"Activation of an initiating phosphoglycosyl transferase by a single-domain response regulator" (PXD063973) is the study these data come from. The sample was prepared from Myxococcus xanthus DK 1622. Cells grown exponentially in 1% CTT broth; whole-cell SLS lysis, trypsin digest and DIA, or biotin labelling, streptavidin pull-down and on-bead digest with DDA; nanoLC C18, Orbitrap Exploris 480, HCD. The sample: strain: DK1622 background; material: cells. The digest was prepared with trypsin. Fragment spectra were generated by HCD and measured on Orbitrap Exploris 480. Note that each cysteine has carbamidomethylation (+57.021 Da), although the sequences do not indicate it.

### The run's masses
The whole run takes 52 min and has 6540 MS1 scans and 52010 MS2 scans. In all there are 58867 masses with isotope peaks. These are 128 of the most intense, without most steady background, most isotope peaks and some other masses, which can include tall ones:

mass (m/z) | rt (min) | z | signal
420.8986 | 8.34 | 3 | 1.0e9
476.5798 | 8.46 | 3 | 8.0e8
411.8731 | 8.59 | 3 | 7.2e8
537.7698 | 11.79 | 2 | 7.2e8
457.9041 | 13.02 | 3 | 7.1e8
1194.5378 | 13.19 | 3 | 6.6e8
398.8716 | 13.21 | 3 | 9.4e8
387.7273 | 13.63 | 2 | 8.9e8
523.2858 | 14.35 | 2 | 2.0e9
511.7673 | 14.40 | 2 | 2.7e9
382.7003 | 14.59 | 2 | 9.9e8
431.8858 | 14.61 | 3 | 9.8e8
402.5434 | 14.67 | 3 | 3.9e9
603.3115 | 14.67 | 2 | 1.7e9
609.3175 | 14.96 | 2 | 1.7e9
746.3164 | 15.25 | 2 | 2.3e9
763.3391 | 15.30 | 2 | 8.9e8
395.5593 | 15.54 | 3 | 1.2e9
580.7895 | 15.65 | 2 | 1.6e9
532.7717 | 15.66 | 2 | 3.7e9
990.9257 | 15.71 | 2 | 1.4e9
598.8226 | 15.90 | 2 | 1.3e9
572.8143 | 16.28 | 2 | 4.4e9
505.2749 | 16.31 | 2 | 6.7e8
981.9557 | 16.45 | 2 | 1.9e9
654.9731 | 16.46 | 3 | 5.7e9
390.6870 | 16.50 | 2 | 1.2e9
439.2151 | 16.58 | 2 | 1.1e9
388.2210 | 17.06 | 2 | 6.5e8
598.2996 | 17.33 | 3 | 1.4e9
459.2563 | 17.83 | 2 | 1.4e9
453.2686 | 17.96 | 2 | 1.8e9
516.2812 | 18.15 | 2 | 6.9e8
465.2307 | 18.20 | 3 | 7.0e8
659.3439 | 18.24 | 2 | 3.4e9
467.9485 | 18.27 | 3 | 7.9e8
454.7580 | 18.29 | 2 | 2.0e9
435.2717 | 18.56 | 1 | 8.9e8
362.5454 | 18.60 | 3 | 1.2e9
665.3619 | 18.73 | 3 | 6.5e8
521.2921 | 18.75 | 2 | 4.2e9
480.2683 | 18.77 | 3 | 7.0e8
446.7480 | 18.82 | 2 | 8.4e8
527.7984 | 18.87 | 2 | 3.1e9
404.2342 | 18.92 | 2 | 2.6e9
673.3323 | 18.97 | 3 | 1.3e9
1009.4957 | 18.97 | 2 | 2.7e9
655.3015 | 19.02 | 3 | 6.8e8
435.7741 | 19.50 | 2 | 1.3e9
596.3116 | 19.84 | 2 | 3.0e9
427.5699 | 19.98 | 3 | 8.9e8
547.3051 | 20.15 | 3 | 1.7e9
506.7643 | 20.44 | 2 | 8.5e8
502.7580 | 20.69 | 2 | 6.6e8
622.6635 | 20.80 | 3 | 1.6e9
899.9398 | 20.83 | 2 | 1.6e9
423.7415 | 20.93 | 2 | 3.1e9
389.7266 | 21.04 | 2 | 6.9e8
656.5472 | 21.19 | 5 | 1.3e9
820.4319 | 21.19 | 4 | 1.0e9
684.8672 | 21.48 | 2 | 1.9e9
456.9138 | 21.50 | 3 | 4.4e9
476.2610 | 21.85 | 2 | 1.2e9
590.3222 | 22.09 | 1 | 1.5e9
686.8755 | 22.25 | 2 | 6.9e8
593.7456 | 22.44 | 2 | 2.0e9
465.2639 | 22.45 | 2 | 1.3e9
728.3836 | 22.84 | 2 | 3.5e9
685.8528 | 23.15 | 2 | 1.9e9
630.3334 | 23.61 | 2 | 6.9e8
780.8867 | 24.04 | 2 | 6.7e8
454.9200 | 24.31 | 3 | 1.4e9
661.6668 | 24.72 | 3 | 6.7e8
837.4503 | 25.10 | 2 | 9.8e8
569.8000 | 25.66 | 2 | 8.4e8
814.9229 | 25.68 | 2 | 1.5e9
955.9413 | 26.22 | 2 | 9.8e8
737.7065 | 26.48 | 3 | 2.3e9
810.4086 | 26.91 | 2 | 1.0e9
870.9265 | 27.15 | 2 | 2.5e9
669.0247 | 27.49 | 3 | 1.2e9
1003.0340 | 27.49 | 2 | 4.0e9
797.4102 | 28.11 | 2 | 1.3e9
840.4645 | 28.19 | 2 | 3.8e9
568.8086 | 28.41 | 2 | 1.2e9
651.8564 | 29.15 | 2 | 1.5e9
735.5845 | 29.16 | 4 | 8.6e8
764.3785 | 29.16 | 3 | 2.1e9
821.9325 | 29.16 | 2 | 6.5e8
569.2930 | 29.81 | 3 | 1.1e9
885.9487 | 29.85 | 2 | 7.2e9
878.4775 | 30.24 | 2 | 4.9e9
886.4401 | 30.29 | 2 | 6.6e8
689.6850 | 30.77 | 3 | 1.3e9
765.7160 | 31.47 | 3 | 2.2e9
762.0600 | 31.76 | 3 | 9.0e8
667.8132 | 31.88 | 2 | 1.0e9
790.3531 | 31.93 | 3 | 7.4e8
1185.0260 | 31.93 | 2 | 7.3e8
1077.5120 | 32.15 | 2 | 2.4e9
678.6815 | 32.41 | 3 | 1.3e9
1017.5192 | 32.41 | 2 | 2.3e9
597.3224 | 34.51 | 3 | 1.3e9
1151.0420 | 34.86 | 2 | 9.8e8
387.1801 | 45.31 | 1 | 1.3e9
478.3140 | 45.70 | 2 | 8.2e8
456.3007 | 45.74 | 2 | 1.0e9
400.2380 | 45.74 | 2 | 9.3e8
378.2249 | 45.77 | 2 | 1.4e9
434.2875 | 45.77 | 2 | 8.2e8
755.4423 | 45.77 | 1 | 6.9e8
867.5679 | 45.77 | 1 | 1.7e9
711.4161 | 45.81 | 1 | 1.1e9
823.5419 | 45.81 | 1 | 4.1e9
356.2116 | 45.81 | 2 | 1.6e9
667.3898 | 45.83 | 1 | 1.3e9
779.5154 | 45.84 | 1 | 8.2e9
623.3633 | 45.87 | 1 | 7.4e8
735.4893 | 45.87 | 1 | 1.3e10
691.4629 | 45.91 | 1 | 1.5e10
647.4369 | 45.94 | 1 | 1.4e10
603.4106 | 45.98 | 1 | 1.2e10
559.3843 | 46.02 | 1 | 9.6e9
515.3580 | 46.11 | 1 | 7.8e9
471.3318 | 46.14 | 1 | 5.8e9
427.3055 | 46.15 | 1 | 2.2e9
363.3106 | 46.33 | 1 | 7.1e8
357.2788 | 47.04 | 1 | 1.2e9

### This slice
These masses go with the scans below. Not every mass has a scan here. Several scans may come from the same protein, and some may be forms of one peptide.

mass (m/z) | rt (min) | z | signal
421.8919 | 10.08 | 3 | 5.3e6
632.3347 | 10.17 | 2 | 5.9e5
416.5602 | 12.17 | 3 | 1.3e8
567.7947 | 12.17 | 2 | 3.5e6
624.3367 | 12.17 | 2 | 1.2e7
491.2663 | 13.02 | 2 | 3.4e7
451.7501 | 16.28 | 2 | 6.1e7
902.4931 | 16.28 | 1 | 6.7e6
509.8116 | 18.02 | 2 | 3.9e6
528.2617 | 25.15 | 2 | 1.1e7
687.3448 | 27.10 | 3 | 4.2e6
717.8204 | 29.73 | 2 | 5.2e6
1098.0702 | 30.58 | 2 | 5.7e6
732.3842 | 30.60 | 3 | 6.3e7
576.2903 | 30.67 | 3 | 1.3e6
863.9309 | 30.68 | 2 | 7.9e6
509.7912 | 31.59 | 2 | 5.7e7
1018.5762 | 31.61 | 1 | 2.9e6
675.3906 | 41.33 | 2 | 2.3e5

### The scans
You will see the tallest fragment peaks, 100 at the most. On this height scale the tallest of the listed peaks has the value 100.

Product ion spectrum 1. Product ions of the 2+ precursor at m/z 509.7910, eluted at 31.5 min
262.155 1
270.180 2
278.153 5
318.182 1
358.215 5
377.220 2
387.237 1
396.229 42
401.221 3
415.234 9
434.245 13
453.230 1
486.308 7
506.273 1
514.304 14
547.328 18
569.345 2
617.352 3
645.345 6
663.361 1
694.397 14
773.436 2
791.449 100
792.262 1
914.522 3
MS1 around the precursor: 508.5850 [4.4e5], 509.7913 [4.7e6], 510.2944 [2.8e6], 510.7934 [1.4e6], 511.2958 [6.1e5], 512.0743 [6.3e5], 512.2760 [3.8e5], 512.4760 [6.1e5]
Leading candidate: NIPFIGVMK, 0.99
Fragment matches: 270.18 -> internal IGV, 278.15 -> y(2), 318.18 -> internal FIG, 358.22 -> internal IPF, 377.22 -> y(3), 396.23 -> y(7) 2+, 401.22 -> internal IGVM, 415.23 -> internal PFIG, 434.25 -> y(4), 514.30 -> internal PFIGV, 547.33 -> y(5), 645.35 -> internal PFIGVM, 694.40 -> y(6), 791.45 -> y(7)

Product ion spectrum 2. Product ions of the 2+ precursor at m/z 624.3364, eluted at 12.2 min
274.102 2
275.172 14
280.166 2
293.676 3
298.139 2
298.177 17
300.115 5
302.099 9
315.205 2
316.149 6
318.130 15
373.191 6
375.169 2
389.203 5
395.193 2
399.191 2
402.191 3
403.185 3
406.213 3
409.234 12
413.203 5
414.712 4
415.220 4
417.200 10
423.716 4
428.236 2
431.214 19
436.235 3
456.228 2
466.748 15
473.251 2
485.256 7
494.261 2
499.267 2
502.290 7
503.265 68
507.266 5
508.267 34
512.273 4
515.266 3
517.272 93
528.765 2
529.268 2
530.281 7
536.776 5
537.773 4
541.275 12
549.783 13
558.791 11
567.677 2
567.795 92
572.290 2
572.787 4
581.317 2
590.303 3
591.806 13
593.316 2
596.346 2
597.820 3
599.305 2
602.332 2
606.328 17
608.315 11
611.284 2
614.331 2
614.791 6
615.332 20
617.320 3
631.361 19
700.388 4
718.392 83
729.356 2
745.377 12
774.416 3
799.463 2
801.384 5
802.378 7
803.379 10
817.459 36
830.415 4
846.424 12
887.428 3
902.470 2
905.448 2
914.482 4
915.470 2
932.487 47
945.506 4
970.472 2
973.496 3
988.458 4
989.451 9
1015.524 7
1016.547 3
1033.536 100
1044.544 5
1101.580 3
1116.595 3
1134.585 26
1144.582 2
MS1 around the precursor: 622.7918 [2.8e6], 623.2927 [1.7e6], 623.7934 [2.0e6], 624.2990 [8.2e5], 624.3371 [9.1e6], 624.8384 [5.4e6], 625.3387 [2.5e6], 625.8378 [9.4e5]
Leading candidate: ITTDVSKPMAGK, 0.99
Fragment matches: 275.17 -> y(3), 298.14 -> internal TDV-H2O, 298.18 -> b(3)-H2O, 315.21 -> internal VSK, 316.15 -> internal TDV, 318.13 -> internal TTD, 403.19 -> internal TDVS, 406.21 -> y(4), 409.23 -> y(8) 2+, 413.20 -> b(4)-H2O, 417.20 -> internal TTDV, 428.24 -> internal KPMA, 431.21 -> b(4), 466.75 -> y(9) 2+, 502.29 -> a(5), 503.27 -> y(5), 508.27 -> y(10)-H2O 2+, 512.27 -> b(5)-H2O, 517.27 -> y(10) 2+, 530.28 -> b(5), 558.79 -> y(11)-H2O 2+, 567.80 -> y(11) 2+, 599.31 -> b(6)-H2O, 614.33 -> y(6)-NH3, 615.33 -> precursor-H2O 2+, 617.32 -> b(6), 631.36 -> y(6), 700.39 -> y(7)-H2O, 718.39 -> y(7), 817.46 -> y(8), 914.48 -> y(9)-H2O, 915.47 -> y(9)-NH3, 932.49 -> y(9), 945.51 -> a(9), 973.50 -> b(9), 1015.52 -> y(10)-H2O, 1016.55 -> a(10), 1033.54 -> y(10), 1044.54 -> b(10), 1134.59 -> y(11)

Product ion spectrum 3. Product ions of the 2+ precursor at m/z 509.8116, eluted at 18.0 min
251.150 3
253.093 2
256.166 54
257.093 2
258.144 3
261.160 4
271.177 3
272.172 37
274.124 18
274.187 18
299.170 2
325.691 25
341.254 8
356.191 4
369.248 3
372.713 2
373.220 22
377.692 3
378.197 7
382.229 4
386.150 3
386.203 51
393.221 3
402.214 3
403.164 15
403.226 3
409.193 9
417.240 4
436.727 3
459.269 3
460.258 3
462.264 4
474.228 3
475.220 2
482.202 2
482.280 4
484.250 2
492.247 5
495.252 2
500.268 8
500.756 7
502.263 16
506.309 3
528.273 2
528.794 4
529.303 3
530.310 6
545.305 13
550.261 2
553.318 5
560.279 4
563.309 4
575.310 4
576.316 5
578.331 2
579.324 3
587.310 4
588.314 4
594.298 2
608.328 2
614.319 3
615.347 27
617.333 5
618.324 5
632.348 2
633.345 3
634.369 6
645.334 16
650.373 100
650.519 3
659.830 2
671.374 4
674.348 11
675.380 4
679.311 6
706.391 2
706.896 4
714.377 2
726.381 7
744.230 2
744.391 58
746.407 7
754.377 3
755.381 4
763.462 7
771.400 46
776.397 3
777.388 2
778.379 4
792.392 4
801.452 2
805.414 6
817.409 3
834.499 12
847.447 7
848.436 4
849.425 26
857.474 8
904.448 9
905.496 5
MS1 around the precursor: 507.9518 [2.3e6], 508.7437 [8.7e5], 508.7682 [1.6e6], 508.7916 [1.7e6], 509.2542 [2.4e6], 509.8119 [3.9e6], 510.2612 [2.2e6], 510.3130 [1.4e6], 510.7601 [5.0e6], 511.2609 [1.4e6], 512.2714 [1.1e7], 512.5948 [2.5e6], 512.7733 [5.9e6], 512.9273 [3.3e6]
Leading candidate: LAALPAGIHR, 0.98
Fragment matches: 256.17 -> b(3), 325.69 -> y(6) 2+, 341.25 -> a(4), 369.25 -> b(4), 382.23 -> y(7) 2+, 482.28 -> y(4), 553.32 -> y(5), 633.35 -> y(6)-NH3, 650.37 -> y(6), 763.46 -> y(7), 834.50 -> y(8)

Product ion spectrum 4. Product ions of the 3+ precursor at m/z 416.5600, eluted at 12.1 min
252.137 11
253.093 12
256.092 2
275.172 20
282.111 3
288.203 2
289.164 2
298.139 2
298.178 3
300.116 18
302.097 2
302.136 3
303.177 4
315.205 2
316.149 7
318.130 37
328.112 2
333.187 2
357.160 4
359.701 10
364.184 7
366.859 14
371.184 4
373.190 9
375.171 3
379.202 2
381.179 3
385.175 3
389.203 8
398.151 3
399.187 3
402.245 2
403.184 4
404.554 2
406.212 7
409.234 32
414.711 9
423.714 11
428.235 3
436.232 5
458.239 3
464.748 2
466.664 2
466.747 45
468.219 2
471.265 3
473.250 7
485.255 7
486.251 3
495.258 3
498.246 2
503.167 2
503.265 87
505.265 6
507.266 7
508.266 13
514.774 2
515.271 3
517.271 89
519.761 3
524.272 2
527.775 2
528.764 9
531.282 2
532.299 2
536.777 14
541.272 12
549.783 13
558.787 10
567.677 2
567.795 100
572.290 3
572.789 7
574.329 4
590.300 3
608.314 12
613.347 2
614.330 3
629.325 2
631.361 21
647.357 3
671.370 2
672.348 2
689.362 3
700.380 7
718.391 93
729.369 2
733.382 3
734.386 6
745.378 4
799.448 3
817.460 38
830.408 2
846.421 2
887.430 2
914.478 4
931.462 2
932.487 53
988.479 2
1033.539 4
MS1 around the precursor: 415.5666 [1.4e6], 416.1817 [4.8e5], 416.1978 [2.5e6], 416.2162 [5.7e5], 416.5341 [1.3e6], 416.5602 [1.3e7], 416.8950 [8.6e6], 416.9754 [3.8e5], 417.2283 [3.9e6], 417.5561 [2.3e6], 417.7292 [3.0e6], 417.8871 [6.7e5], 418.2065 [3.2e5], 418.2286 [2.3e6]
The same neutral mass as scan 2, in a different charge state and at about the same time. The peaks in common include scan 2's y(7), y(8), y(8) 2+, y(9), y(9) 2+, y(10), y(10) 2+ and y(11) 2+.
Leading candidate: ITTDVSKPMAGK, 0.99
Fragment matches: 252.14 -> y(5) 2+, 275.17 -> y(3), 298.14 -> internal TDV-H2O, 298.18 -> b(3)-H2O, 302.14 -> internal DVS, 315.21 -> internal VSK, 316.15 -> internal TDV, 318.13 -> internal TTD, 357.16 -> internal PMAG, 359.70 -> y(7) 2+, 403.18 -> internal TDVS, 406.21 -> y(4), 409.23 -> y(8) 2+, 428.24 -> internal KPMA, 458.24 -> y(9)-NH3 2+, 466.75 -> y(9) 2+, 503.27 -> y(5), 508.27 -> y(10)-H2O 2+, 517.27 -> y(10) 2+, 558.79 -> y(11)-H2O 2+, 567.80 -> y(11) 2+, 614.33 -> y(6)-NH3, 631.36 -> y(6), 700.38 -> y(7)-H2O, 718.39 -> y(7), 799.45 -> y(8)-H2O, 817.46 -> y(8), 914.48 -> y(9)-H2O, 932.49 -> y(9), 1033.54 -> y(10)
Likely co-fragmented peptide: GDEVTHTAFNR, charge 3, m/z 416.20; its peaks: 289.16 -> y(2), 302.10 -> b(3), 436.23 -> y(3), 507.27 -> y(4), 608.31 -> y(5), 745.38 -> y(6), 846.42 -> y(7)

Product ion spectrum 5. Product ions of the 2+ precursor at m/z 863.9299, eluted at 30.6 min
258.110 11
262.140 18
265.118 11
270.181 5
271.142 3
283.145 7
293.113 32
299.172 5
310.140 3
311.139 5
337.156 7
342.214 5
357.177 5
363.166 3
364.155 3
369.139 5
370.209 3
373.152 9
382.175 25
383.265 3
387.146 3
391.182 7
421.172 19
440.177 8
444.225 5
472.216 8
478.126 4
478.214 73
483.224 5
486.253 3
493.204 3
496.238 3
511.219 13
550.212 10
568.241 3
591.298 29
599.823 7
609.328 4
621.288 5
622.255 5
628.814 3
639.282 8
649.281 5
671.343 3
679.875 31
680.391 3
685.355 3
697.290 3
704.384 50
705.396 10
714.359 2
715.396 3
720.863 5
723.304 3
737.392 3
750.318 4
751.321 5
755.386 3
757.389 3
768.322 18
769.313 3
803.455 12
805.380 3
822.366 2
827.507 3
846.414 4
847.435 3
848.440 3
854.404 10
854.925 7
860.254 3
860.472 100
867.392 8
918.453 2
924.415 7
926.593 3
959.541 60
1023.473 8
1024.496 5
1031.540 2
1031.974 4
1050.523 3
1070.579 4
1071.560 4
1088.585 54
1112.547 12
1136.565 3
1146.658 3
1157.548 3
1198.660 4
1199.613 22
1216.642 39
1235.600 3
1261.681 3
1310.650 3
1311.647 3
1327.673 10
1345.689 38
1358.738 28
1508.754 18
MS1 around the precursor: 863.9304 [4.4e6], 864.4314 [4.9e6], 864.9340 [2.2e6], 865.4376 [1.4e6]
Leading candidate: AFYEQEVGVLISEDK, 0.99
Fragment matches: 258.11 -> internal EQ, 262.14 -> y(2), 265.12 -> internal YE-CO, 270.18 -> internal GVL, 283.15 -> internal FY-CO, 293.11 -> internal YE, 311.14 -> internal FY, 357.18 -> internal QEV, 382.18 -> b(3), 383.27 -> internal GVLI, 391.18 -> y(3), 421.17 -> internal YEQ, 478.21 -> y(4), 483.22 -> a(4), 493.20 -> b(4)-H2O, 511.22 -> b(4), 550.21 -> internal YEQE, 568.24 -> internal FYEQ, 591.30 -> y(5), 599.82 -> y(11)-H2O 2+, 622.26 -> b(5)-NH3, 639.28 -> b(5), 704.38 -> y(6), 750.32 -> b(6)-H2O, 768.32 -> b(6), 803.46 -> y(7), 854.93 -> precursor-H2O 2+, 860.47 -> y(8), 867.39 -> b(7), 924.42 -> b(8), 959.54 -> y(9), 1023.47 -> b(9), 1070.58 -> y(10)-H2O, 1071.56 -> y(10)-NH3, 1088.59 -> y(10), 1136.57 -> b(10), 1199.61 -> y(11)-NH3, 1216.64 -> y(11), 1327.67 -> y(12)-H2O, 1345.69 -> y(12), 1508.75 -> y(13)

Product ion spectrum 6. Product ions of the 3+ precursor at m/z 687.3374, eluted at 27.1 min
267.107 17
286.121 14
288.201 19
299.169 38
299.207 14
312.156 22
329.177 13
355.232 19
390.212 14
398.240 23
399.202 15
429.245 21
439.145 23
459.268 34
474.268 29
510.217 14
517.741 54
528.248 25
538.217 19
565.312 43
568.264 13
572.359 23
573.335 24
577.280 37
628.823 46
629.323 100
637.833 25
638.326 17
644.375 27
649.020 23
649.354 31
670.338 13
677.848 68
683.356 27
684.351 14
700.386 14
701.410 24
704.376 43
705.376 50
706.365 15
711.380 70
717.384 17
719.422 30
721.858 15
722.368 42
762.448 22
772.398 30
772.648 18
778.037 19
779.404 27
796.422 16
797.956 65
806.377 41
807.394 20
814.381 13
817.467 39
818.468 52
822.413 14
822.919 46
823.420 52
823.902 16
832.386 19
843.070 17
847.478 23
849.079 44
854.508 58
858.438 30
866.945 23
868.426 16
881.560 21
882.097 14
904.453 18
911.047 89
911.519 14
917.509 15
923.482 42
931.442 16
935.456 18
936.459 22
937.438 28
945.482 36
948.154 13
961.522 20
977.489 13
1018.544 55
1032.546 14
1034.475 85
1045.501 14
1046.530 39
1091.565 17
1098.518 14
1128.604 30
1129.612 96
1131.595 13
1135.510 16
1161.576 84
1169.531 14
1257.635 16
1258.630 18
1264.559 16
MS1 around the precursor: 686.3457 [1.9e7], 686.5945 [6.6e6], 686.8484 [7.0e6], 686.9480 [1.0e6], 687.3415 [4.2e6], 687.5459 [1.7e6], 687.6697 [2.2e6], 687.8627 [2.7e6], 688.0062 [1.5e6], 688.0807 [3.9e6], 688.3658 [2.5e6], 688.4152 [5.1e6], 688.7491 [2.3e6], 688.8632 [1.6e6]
Leading candidate: VGAVAPGMIETPMTQGMNQK, 0.90
Fragment matches: 398.24 -> b(5), 517.74 -> y(9) 2+, 568.26 -> y(10) 2+, 577.28 -> y(5), 683.36 -> b(8), 806.38 -> y(7), 937.44 -> y(8), 1034.48 -> y(9), 1135.51 -> y(10), 1264.56 -> y(11)
Likely co-fragmented peptide: VVVNHEEQYSIWPADRENALGWK, charge 4, m/z 685.84; its peaks: 390.21 -> y(3), 807.39 -> b(7), 935.46 -> b(8), 1098.52 -> b(9)

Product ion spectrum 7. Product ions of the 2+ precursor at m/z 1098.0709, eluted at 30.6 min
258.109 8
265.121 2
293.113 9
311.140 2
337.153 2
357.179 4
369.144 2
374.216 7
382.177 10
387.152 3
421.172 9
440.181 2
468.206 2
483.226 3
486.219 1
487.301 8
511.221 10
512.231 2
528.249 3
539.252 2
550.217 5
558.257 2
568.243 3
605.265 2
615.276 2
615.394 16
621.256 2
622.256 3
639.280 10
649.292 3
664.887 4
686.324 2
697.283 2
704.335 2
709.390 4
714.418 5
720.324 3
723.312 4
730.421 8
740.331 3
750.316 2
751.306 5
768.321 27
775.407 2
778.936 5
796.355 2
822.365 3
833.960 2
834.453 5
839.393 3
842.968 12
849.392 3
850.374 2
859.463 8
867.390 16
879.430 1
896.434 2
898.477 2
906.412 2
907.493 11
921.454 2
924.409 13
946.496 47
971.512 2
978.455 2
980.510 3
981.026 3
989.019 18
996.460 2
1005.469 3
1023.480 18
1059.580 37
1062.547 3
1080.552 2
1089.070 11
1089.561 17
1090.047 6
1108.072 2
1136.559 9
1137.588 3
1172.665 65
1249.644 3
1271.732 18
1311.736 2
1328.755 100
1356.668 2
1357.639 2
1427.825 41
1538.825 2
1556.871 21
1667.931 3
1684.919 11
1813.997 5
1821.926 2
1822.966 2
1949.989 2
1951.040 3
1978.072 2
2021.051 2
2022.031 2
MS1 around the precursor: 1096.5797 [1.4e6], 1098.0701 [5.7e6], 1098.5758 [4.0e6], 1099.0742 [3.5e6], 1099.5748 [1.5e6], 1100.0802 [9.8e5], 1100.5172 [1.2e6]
Against scan 5, this peptide measures about 468.28 Da heavier. The peaks in common include scan 5's b(3), b(4), b(5), b(6), b(7), b(8), b(9) and b(10). Shifted by that mass: scan 5's y(2) to 730.42 (y(6) here), y(3) to 859.46 (y(7) here), y(4) to 946.50 (y(8) here), y(5) to 1059.58 (y(9) here), y(6) to 1172.67 (y(10) here).
Leading candidate: AFYEQEVGVLISEDKLQAR, 0.99
Fragment matches: 258.11 -> internal EQ, 265.12 -> internal YE-CO, 293.11 -> internal YE, 311.14 -> internal FY, 357.18 -> internal QEV, 369.14 -> internal EQE-H2O, 374.22 -> y(3), 382.18 -> b(3), 387.15 -> internal EQE, 421.17 -> internal YEQ, 440.18 -> internal FYE, 483.23 -> a(4), 486.22 -> internal EQEV, 487.30 -> y(4), 511.22 -> b(4), 550.22 -> internal YEQE, 568.24 -> internal FYEQ, 615.39 -> y(5), 622.26 -> b(5)-NH3, 639.28 -> b(5), 664.89 -> y(12) 2+, 714.42 -> y(13) 2+, 730.42 -> y(6), 740.33 -> a(6), 750.32 -> b(6)-H2O, 768.32 -> b(6), 778.94 -> y(14) 2+, 833.96 -> y(15)-H2O 2+, 834.45 -> y(15)-NH3 2+, 839.39 -> a(7), 842.97 -> y(15) 2+, 859.46 -> y(7), 867.39 -> b(7), 898.48 -> y(16)-H2O 2+, 907.49 -> y(16) 2+, 924.41 -> b(8), 946.50 -> y(8), 980.51 -> y(17)-NH3 2+, 989.02 -> y(17) 2+, 1005.47 -> b(9)-H2O, 1023.48 -> b(9), 1059.58 -> y(9), 1062.55 -> y(18) 2+, 1089.07 -> precursor-H2O 2+, 1089.56 -> precursor-NH3 2+, 1136.56 -> b(10), 1172.67 -> y(10), 1249.64 -> b(11), 1271.73 -> y(11), 1311.74 -> y(12)-NH3, 1328.76 -> y(12), 1427.83 -> y(13), 1556.87 -> y(14), 1684.92 -> y(15), 1821.93 -> b(16), 1949.99 -> b(17)

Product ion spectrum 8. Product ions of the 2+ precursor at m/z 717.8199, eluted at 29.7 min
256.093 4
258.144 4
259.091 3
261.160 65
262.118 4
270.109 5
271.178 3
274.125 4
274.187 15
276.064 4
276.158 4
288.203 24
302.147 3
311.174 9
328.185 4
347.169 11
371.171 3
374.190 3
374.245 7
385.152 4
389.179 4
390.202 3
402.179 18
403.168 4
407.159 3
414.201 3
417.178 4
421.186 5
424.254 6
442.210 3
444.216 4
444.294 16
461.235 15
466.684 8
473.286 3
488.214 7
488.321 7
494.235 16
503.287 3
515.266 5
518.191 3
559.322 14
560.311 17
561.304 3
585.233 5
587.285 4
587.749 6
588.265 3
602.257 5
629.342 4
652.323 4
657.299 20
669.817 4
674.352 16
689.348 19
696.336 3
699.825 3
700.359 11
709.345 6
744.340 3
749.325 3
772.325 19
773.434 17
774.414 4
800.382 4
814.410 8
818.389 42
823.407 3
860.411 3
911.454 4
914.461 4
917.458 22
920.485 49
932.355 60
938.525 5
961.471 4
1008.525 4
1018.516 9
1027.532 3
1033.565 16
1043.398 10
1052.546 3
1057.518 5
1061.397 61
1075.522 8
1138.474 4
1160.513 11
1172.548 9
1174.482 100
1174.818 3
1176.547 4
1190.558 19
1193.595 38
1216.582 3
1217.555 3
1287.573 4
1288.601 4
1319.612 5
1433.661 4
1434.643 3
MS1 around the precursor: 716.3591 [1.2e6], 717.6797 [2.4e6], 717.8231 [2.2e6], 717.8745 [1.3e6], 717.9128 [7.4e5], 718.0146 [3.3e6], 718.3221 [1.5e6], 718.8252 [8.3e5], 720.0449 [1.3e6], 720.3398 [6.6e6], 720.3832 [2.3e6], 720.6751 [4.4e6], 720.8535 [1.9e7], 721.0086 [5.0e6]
Leading candidate: FILECDYFN[+0.9840]GR, 0.95
Fragment matches: 261.16 -> b(2), 347.17 -> y(3), 374.25 -> b(3), 466.68 -> y(7) 2+, 494.24 -> y(4), 503.29 -> b(4), 518.19 -> internal LECD, 587.75 -> y(9) 2+, 657.30 -> y(5), 772.33 -> y(6), 932.36 -> y(7), 1043.40 -> y(8)-H2O, 1061.40 -> y(8), 1174.48 -> y(9), 1287.57 -> y(10), 1434.64 -> precursor

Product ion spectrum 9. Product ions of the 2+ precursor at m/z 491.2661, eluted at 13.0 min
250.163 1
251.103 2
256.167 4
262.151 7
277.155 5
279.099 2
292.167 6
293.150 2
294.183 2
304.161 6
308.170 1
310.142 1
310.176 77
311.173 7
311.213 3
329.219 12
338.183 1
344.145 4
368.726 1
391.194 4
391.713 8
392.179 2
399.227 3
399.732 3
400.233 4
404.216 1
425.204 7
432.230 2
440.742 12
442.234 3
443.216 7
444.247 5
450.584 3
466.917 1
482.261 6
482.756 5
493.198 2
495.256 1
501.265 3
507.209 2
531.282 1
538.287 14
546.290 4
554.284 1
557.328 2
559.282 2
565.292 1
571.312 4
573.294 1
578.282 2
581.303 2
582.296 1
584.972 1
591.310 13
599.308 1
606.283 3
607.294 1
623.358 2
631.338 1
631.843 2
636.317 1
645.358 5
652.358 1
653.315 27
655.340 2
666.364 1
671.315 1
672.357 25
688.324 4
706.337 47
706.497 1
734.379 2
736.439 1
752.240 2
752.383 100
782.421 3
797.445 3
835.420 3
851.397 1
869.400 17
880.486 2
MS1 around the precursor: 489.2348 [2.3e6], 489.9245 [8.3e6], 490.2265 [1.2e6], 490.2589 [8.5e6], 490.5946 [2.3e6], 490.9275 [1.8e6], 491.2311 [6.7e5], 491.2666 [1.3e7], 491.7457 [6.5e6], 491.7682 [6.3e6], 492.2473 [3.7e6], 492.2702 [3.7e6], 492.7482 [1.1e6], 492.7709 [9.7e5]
Leading candidate: TKVDIDYK, 0.99
Fragment matches: 251.10 -> internal DY-CO, 279.10 -> internal DY, 292.17 -> y(2)-H2O, 293.15 -> y(2)-NH3, 310.18 -> y(2), 329.22 -> b(3), 344.15 -> internal DID, 425.20 -> y(3), 432.23 -> y(7)-NH3 2+, 440.74 -> y(7) 2+, 443.22 -> internal VDID, 444.25 -> b(4), 482.26 -> precursor-H2O 2+, 482.76 -> precursor-NH3 2+, 507.21 -> internal DIDY, 538.29 -> y(4), 557.33 -> b(5), 653.32 -> y(5), 672.36 -> b(6), 734.38 -> y(6)-H2O, 752.38 -> y(6), 835.42 -> b(7), 880.49 -> y(7)
Likely co-fragmented peptide: LYDTVESR, charge 2, m/z 491.75; its peaks: 262.15 -> y(2), 277.16 -> b(2), 391.19 -> y(3), 392.18 -> b(3), 591.31 -> y(5), 706.34 -> y(6), 869.40 -> y(7)

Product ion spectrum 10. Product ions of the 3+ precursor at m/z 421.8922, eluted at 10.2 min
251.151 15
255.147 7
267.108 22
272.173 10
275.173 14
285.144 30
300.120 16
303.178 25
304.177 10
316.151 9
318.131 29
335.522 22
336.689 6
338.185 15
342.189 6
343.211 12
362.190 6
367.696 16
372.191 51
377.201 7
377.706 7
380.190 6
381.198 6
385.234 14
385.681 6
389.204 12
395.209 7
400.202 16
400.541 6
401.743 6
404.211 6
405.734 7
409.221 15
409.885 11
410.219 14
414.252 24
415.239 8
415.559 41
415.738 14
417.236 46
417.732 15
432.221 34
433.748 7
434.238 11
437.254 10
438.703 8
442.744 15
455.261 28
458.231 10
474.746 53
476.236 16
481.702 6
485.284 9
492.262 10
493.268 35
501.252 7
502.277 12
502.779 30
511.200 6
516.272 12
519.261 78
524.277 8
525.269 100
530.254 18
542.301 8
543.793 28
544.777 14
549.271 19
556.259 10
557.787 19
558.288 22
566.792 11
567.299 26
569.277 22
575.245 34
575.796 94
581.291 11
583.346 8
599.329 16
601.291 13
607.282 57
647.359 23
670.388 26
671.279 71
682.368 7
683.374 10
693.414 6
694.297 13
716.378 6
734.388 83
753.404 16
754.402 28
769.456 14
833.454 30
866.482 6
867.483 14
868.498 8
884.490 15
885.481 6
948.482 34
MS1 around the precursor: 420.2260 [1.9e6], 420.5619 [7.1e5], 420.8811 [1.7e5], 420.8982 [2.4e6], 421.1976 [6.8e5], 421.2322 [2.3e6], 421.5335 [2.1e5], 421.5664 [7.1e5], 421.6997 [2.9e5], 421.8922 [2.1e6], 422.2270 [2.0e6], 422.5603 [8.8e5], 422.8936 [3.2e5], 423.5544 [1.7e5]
Relative to scan 2, the neutral mass is about 16.00 Da heavier. Recurring here: that scan's y(3). Shifted by that mass, divided by the ion's charge: that scan's y(5) to 519.26, y(6) to 647.36, y(7) to 734.39, y(8) to 833.45, y(8) 2+ to 417.24.
Leading candidate: ITTDVSKPM[+15.9949]AGK, 0.99
Fragment matches: 275.17 -> y(3), 300.12 -> internal TTD-H2O, 316.15 -> internal TDV, 318.13 -> internal TTD, 367.70 -> y(7) 2+, 385.23 -> y(8)-CH4SO 2+, 417.24 -> y(8) 2+, 442.74 -> y(9)-CH4SO 2+, 455.26 -> y(5)-CH4SO, 474.75 -> y(9) 2+, 493.27 -> y(10)-CH4SO 2+, 516.27 -> y(10)-H2O 2+, 519.26 -> y(5), 525.27 -> y(10) 2+, 543.79 -> y(11)-CH4SO 2+, 566.79 -> y(11)-H2O 2+, 575.80 -> y(11) 2+, 647.36 -> y(6), 670.39 -> y(7)-CH4SO, 716.38 -> y(7)-H2O, 734.39 -> y(7), 769.46 -> y(8)-CH4SO, 833.45 -> y(8), 884.49 -> y(9)-CH4SO, 948.48 -> y(9)
Likely co-fragmented peptide: KEHIAIHEAGR, charge 3, m/z 420.90; its peaks: 303.18 -> y(3), 432.22 -> y(4), 569.28 -> y(5), 682.37 -> y(6), 753.40 -> y(7), 866.48 -> y(8)

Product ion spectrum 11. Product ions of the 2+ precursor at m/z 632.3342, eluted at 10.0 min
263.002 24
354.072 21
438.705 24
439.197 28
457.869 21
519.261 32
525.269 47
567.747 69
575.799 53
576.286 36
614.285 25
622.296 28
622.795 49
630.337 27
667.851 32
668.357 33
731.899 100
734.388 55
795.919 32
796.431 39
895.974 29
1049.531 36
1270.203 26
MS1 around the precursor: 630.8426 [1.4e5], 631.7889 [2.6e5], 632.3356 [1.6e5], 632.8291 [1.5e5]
The same neutral mass as scan 10, in a different charge state and at about the same time. Shared peaks include that scan's y(5), y(7), y(10) 2+ and y(11) 2+.
Leading candidate: ITTDVSKPM[+15.9949]AGK, 0.90
Fragment matches: 519.26 -> y(5), 525.27 -> y(10) 2+, 575.80 -> y(11) 2+, 734.39 -> y(7), 1049.53 -> y(10)

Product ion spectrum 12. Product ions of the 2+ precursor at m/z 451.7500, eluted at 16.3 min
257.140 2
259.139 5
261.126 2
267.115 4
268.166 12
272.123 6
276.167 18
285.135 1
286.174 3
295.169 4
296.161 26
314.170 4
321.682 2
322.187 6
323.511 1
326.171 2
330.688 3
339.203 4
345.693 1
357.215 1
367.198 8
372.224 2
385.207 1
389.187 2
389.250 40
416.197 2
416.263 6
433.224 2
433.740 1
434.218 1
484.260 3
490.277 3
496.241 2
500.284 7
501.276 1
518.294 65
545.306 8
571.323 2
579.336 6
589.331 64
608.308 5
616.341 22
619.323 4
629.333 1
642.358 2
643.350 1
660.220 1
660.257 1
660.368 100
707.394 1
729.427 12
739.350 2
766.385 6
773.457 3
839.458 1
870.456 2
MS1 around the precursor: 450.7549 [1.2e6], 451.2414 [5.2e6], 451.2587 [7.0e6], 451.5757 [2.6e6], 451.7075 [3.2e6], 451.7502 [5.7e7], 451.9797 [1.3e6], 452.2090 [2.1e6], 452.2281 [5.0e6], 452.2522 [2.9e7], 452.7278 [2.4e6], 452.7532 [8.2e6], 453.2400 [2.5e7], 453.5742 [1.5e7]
Leading candidate: ELAAEITR, 0.99
Fragment matches: 259.14 -> y(2)-NH3, 272.12 -> internal AAE, 276.17 -> y(2), 286.17 -> a(3), 295.17 -> y(5) 2+, 296.16 -> b(3)-H2O, 314.17 -> b(3), 321.68 -> y(6)-H2O 2+, 330.69 -> y(6) 2+, 357.22 -> a(4), 367.20 -> b(4)-H2O, 372.22 -> y(3)-NH3, 385.21 -> b(4), 389.25 -> y(3), 496.24 -> b(5)-H2O, 500.28 -> y(4)-H2O, 518.29 -> y(4), 571.32 -> y(5)-H2O, 589.33 -> y(5), 642.36 -> y(6)-H2O, 660.37 -> y(6), 773.46 -> y(7)

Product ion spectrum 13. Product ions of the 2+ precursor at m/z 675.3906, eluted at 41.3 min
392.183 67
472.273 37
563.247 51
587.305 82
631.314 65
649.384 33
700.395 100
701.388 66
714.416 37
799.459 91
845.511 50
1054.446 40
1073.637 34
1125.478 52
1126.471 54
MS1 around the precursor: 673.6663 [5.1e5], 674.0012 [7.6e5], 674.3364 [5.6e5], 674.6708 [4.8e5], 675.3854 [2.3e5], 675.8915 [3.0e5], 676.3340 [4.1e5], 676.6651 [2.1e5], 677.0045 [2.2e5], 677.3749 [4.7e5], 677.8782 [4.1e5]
Leading candidate: YIDLPVKLEFL, 0.80
Fragment matches: 392.18 -> b(3), 649.38 -> y(5), 701.39 -> b(6), 714.42 -> internal PVKLEF, 845.51 -> y(7), 1073.64 -> y(9)

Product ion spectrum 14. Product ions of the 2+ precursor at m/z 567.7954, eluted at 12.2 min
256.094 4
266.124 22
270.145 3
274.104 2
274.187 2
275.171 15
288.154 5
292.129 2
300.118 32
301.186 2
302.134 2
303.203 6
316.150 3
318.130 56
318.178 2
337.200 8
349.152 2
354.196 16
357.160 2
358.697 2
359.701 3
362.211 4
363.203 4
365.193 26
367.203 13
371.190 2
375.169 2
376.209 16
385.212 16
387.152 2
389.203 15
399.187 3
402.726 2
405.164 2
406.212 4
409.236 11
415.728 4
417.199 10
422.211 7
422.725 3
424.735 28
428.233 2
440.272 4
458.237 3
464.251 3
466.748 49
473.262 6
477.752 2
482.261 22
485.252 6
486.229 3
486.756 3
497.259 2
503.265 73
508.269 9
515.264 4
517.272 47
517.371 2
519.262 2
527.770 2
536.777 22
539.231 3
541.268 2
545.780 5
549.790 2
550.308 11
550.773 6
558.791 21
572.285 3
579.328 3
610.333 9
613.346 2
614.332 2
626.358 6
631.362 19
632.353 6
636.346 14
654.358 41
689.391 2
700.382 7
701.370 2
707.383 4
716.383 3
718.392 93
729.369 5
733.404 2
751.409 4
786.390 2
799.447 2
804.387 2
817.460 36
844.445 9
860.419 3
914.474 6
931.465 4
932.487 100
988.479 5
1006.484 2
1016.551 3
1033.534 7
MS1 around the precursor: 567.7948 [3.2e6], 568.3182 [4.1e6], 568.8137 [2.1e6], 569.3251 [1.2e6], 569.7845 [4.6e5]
Against scan 4, the neutral mass is about 113.08 Da lighter. The two peak together, so the shorter may have broken off the longer in the ion source. Shared peaks include scan 4's y(7), y(7) 2+, y(8), y(8) 2+, y(9), y(9) 2+, y(10) and y(10) 2+.
Leading candidate: TTDVSKPMAGK, 0.99
Fragment matches: 275.17 -> y(3), 300.12 -> b(3)-H2O, 302.13 -> internal DVS, 316.15 -> internal TDV, 318.13 -> b(3), 357.16 -> internal PMAG, 359.70 -> y(7) 2+, 365.19 -> b(7) 2+, 389.20 -> a(4), 399.19 -> b(4)-H2O, 406.21 -> y(4), 409.24 -> y(8) 2+, 417.20 -> b(4), 428.23 -> internal KPMA, 458.24 -> y(9)-NH3 2+, 466.75 -> y(9) 2+, 503.27 -> y(5), 508.27 -> y(10)-H2O 2+, 517.27 -> y(10) 2+, 558.79 -> precursor-H2O 2+, 614.33 -> y(6)-NH3, 631.36 -> y(6), 700.38 -> y(7)-H2O, 701.37 -> y(7)-NH3, 718.39 -> y(7), 799.45 -> y(8)-H2O, 817.46 -> y(8), 860.42 -> b(8), 914.47 -> y(9)-H2O, 931.47 -> b(9), 932.49 -> y(9), 988.48 -> b(10), 1033.53 -> y(10)

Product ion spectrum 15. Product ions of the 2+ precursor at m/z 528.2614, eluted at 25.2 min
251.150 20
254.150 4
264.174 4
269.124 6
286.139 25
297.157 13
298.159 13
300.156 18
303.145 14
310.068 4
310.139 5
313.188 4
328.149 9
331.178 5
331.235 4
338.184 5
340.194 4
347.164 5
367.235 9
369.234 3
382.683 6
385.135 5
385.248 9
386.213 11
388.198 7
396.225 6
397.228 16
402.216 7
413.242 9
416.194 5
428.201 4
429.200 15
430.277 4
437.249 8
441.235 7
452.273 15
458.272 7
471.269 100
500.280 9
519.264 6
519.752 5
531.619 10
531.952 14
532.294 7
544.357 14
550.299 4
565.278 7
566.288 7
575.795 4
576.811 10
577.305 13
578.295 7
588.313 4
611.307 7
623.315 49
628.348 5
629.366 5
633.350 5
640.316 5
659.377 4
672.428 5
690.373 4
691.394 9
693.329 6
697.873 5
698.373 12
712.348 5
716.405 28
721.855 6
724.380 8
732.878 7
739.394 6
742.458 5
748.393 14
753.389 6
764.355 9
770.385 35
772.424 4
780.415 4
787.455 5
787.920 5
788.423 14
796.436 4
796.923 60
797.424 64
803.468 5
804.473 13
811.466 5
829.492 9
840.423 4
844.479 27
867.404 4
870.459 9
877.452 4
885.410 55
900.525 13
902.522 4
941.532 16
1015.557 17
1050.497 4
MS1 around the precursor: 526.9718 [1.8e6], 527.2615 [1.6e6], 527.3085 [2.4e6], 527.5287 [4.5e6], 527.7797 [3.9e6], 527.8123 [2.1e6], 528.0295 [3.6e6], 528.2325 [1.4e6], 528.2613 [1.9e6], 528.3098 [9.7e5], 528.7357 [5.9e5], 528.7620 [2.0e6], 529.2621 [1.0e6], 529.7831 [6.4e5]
Leading candidate: GLDFGEVYR, 0.99
Fragment matches: 286.14 -> b(3), 338.18 -> y(2), 437.25 -> y(3), 519.26 -> precursor-H2O 2+, 519.75 -> precursor-NH3 2+, 566.29 -> y(4), 623.32 -> y(5), 770.39 -> y(6), 867.40 -> y(7)-H2O, 885.41 -> y(7)

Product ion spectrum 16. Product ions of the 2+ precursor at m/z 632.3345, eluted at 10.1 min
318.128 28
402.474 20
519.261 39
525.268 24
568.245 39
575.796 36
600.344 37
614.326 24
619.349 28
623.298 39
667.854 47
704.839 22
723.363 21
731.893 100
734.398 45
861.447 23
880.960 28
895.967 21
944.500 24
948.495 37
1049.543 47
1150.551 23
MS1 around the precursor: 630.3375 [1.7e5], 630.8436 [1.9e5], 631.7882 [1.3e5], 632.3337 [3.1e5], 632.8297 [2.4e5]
The same neutral mass as scan 10, in a different charge state and at about the same time. The peaks in common include scan 10's y(5), y(7), y(9), y(10) 2+ and y(11) 2+.
Leading candidate: ITTDVSKPM[+15.9949]AGK, 0.90
Fragment matches: 519.26 -> y(5), 525.27 -> y(10) 2+, 575.80 -> y(11) 2+, 600.34 -> precursor-CH4SO 2+, 734.40 -> y(7), 948.50 -> y(9), 1049.54 -> y(10)

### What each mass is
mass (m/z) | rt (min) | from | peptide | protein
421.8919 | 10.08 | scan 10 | ITTDVSKPM[+15.9949]AGK | hpt
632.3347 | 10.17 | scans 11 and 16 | ITTDVSKPM[+15.9949]AGK | hpt
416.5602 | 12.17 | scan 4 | ITTDVSKPMAGK | hpt
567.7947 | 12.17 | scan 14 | TTDVSKPMAGK | hpt
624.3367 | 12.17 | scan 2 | ITTDVSKPMAGK | hpt
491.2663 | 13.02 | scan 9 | TKVDIDYK | hpt
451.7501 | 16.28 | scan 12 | ELAAEITR | hpt
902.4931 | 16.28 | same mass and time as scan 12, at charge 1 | ELAAEITR | hpt
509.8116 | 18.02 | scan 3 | LAALPAGIHR | Oxidoreductase, short chain dehydrogenase/reductase family (Q1DFT0)
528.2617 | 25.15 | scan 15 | GLDFGEVYR | hpt
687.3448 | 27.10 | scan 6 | VGAVAPGMIETPMTQGMNQK | Oxidoreductase, short chain dehydrogenase/reductase family (Q1DFT0)
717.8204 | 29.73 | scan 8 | FILECDYFN[+0.9840]GR | Oxidoreductase, short chain dehydrogenase/reductase family (Q1DFT0)
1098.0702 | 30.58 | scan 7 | AFYEQEVGVLISEDKLQAR | hpt
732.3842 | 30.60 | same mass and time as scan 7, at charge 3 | AFYEQEVGVLISEDKLQAR | hpt
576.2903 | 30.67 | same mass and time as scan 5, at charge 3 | AFYEQEVGVLISEDK | hpt
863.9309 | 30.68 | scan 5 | AFYEQEVGVLISEDK | hpt
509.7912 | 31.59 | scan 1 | NIPFIGVMK | hpt
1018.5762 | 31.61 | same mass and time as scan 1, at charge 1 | NIPFIGVMK | hpt
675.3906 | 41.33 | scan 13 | YIDLPVKLEFL (uncertain) | hpt, if the peptide is right

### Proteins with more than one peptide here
- Scans 1, 2, 4, 5, 7, 9, 10, 11, 12, 14, 15 and 16: 8 peptides of Hypoxanthine phosphoribosyltransferase (hpt, Q1D299). These scans cover residues 2-20, 23-30, 83-94, 138-145 and 158-175 of its 177 residues. Scan 13 may belong here too.
- Scans 3, 6 and 8: 3 peptides of Oxidoreductase, short chain dehydrogenase/reductase family (MXAN_0211, Q1DFT0). These scans cover residues 42-51, 183-202 and 228-238 of its 248 residues.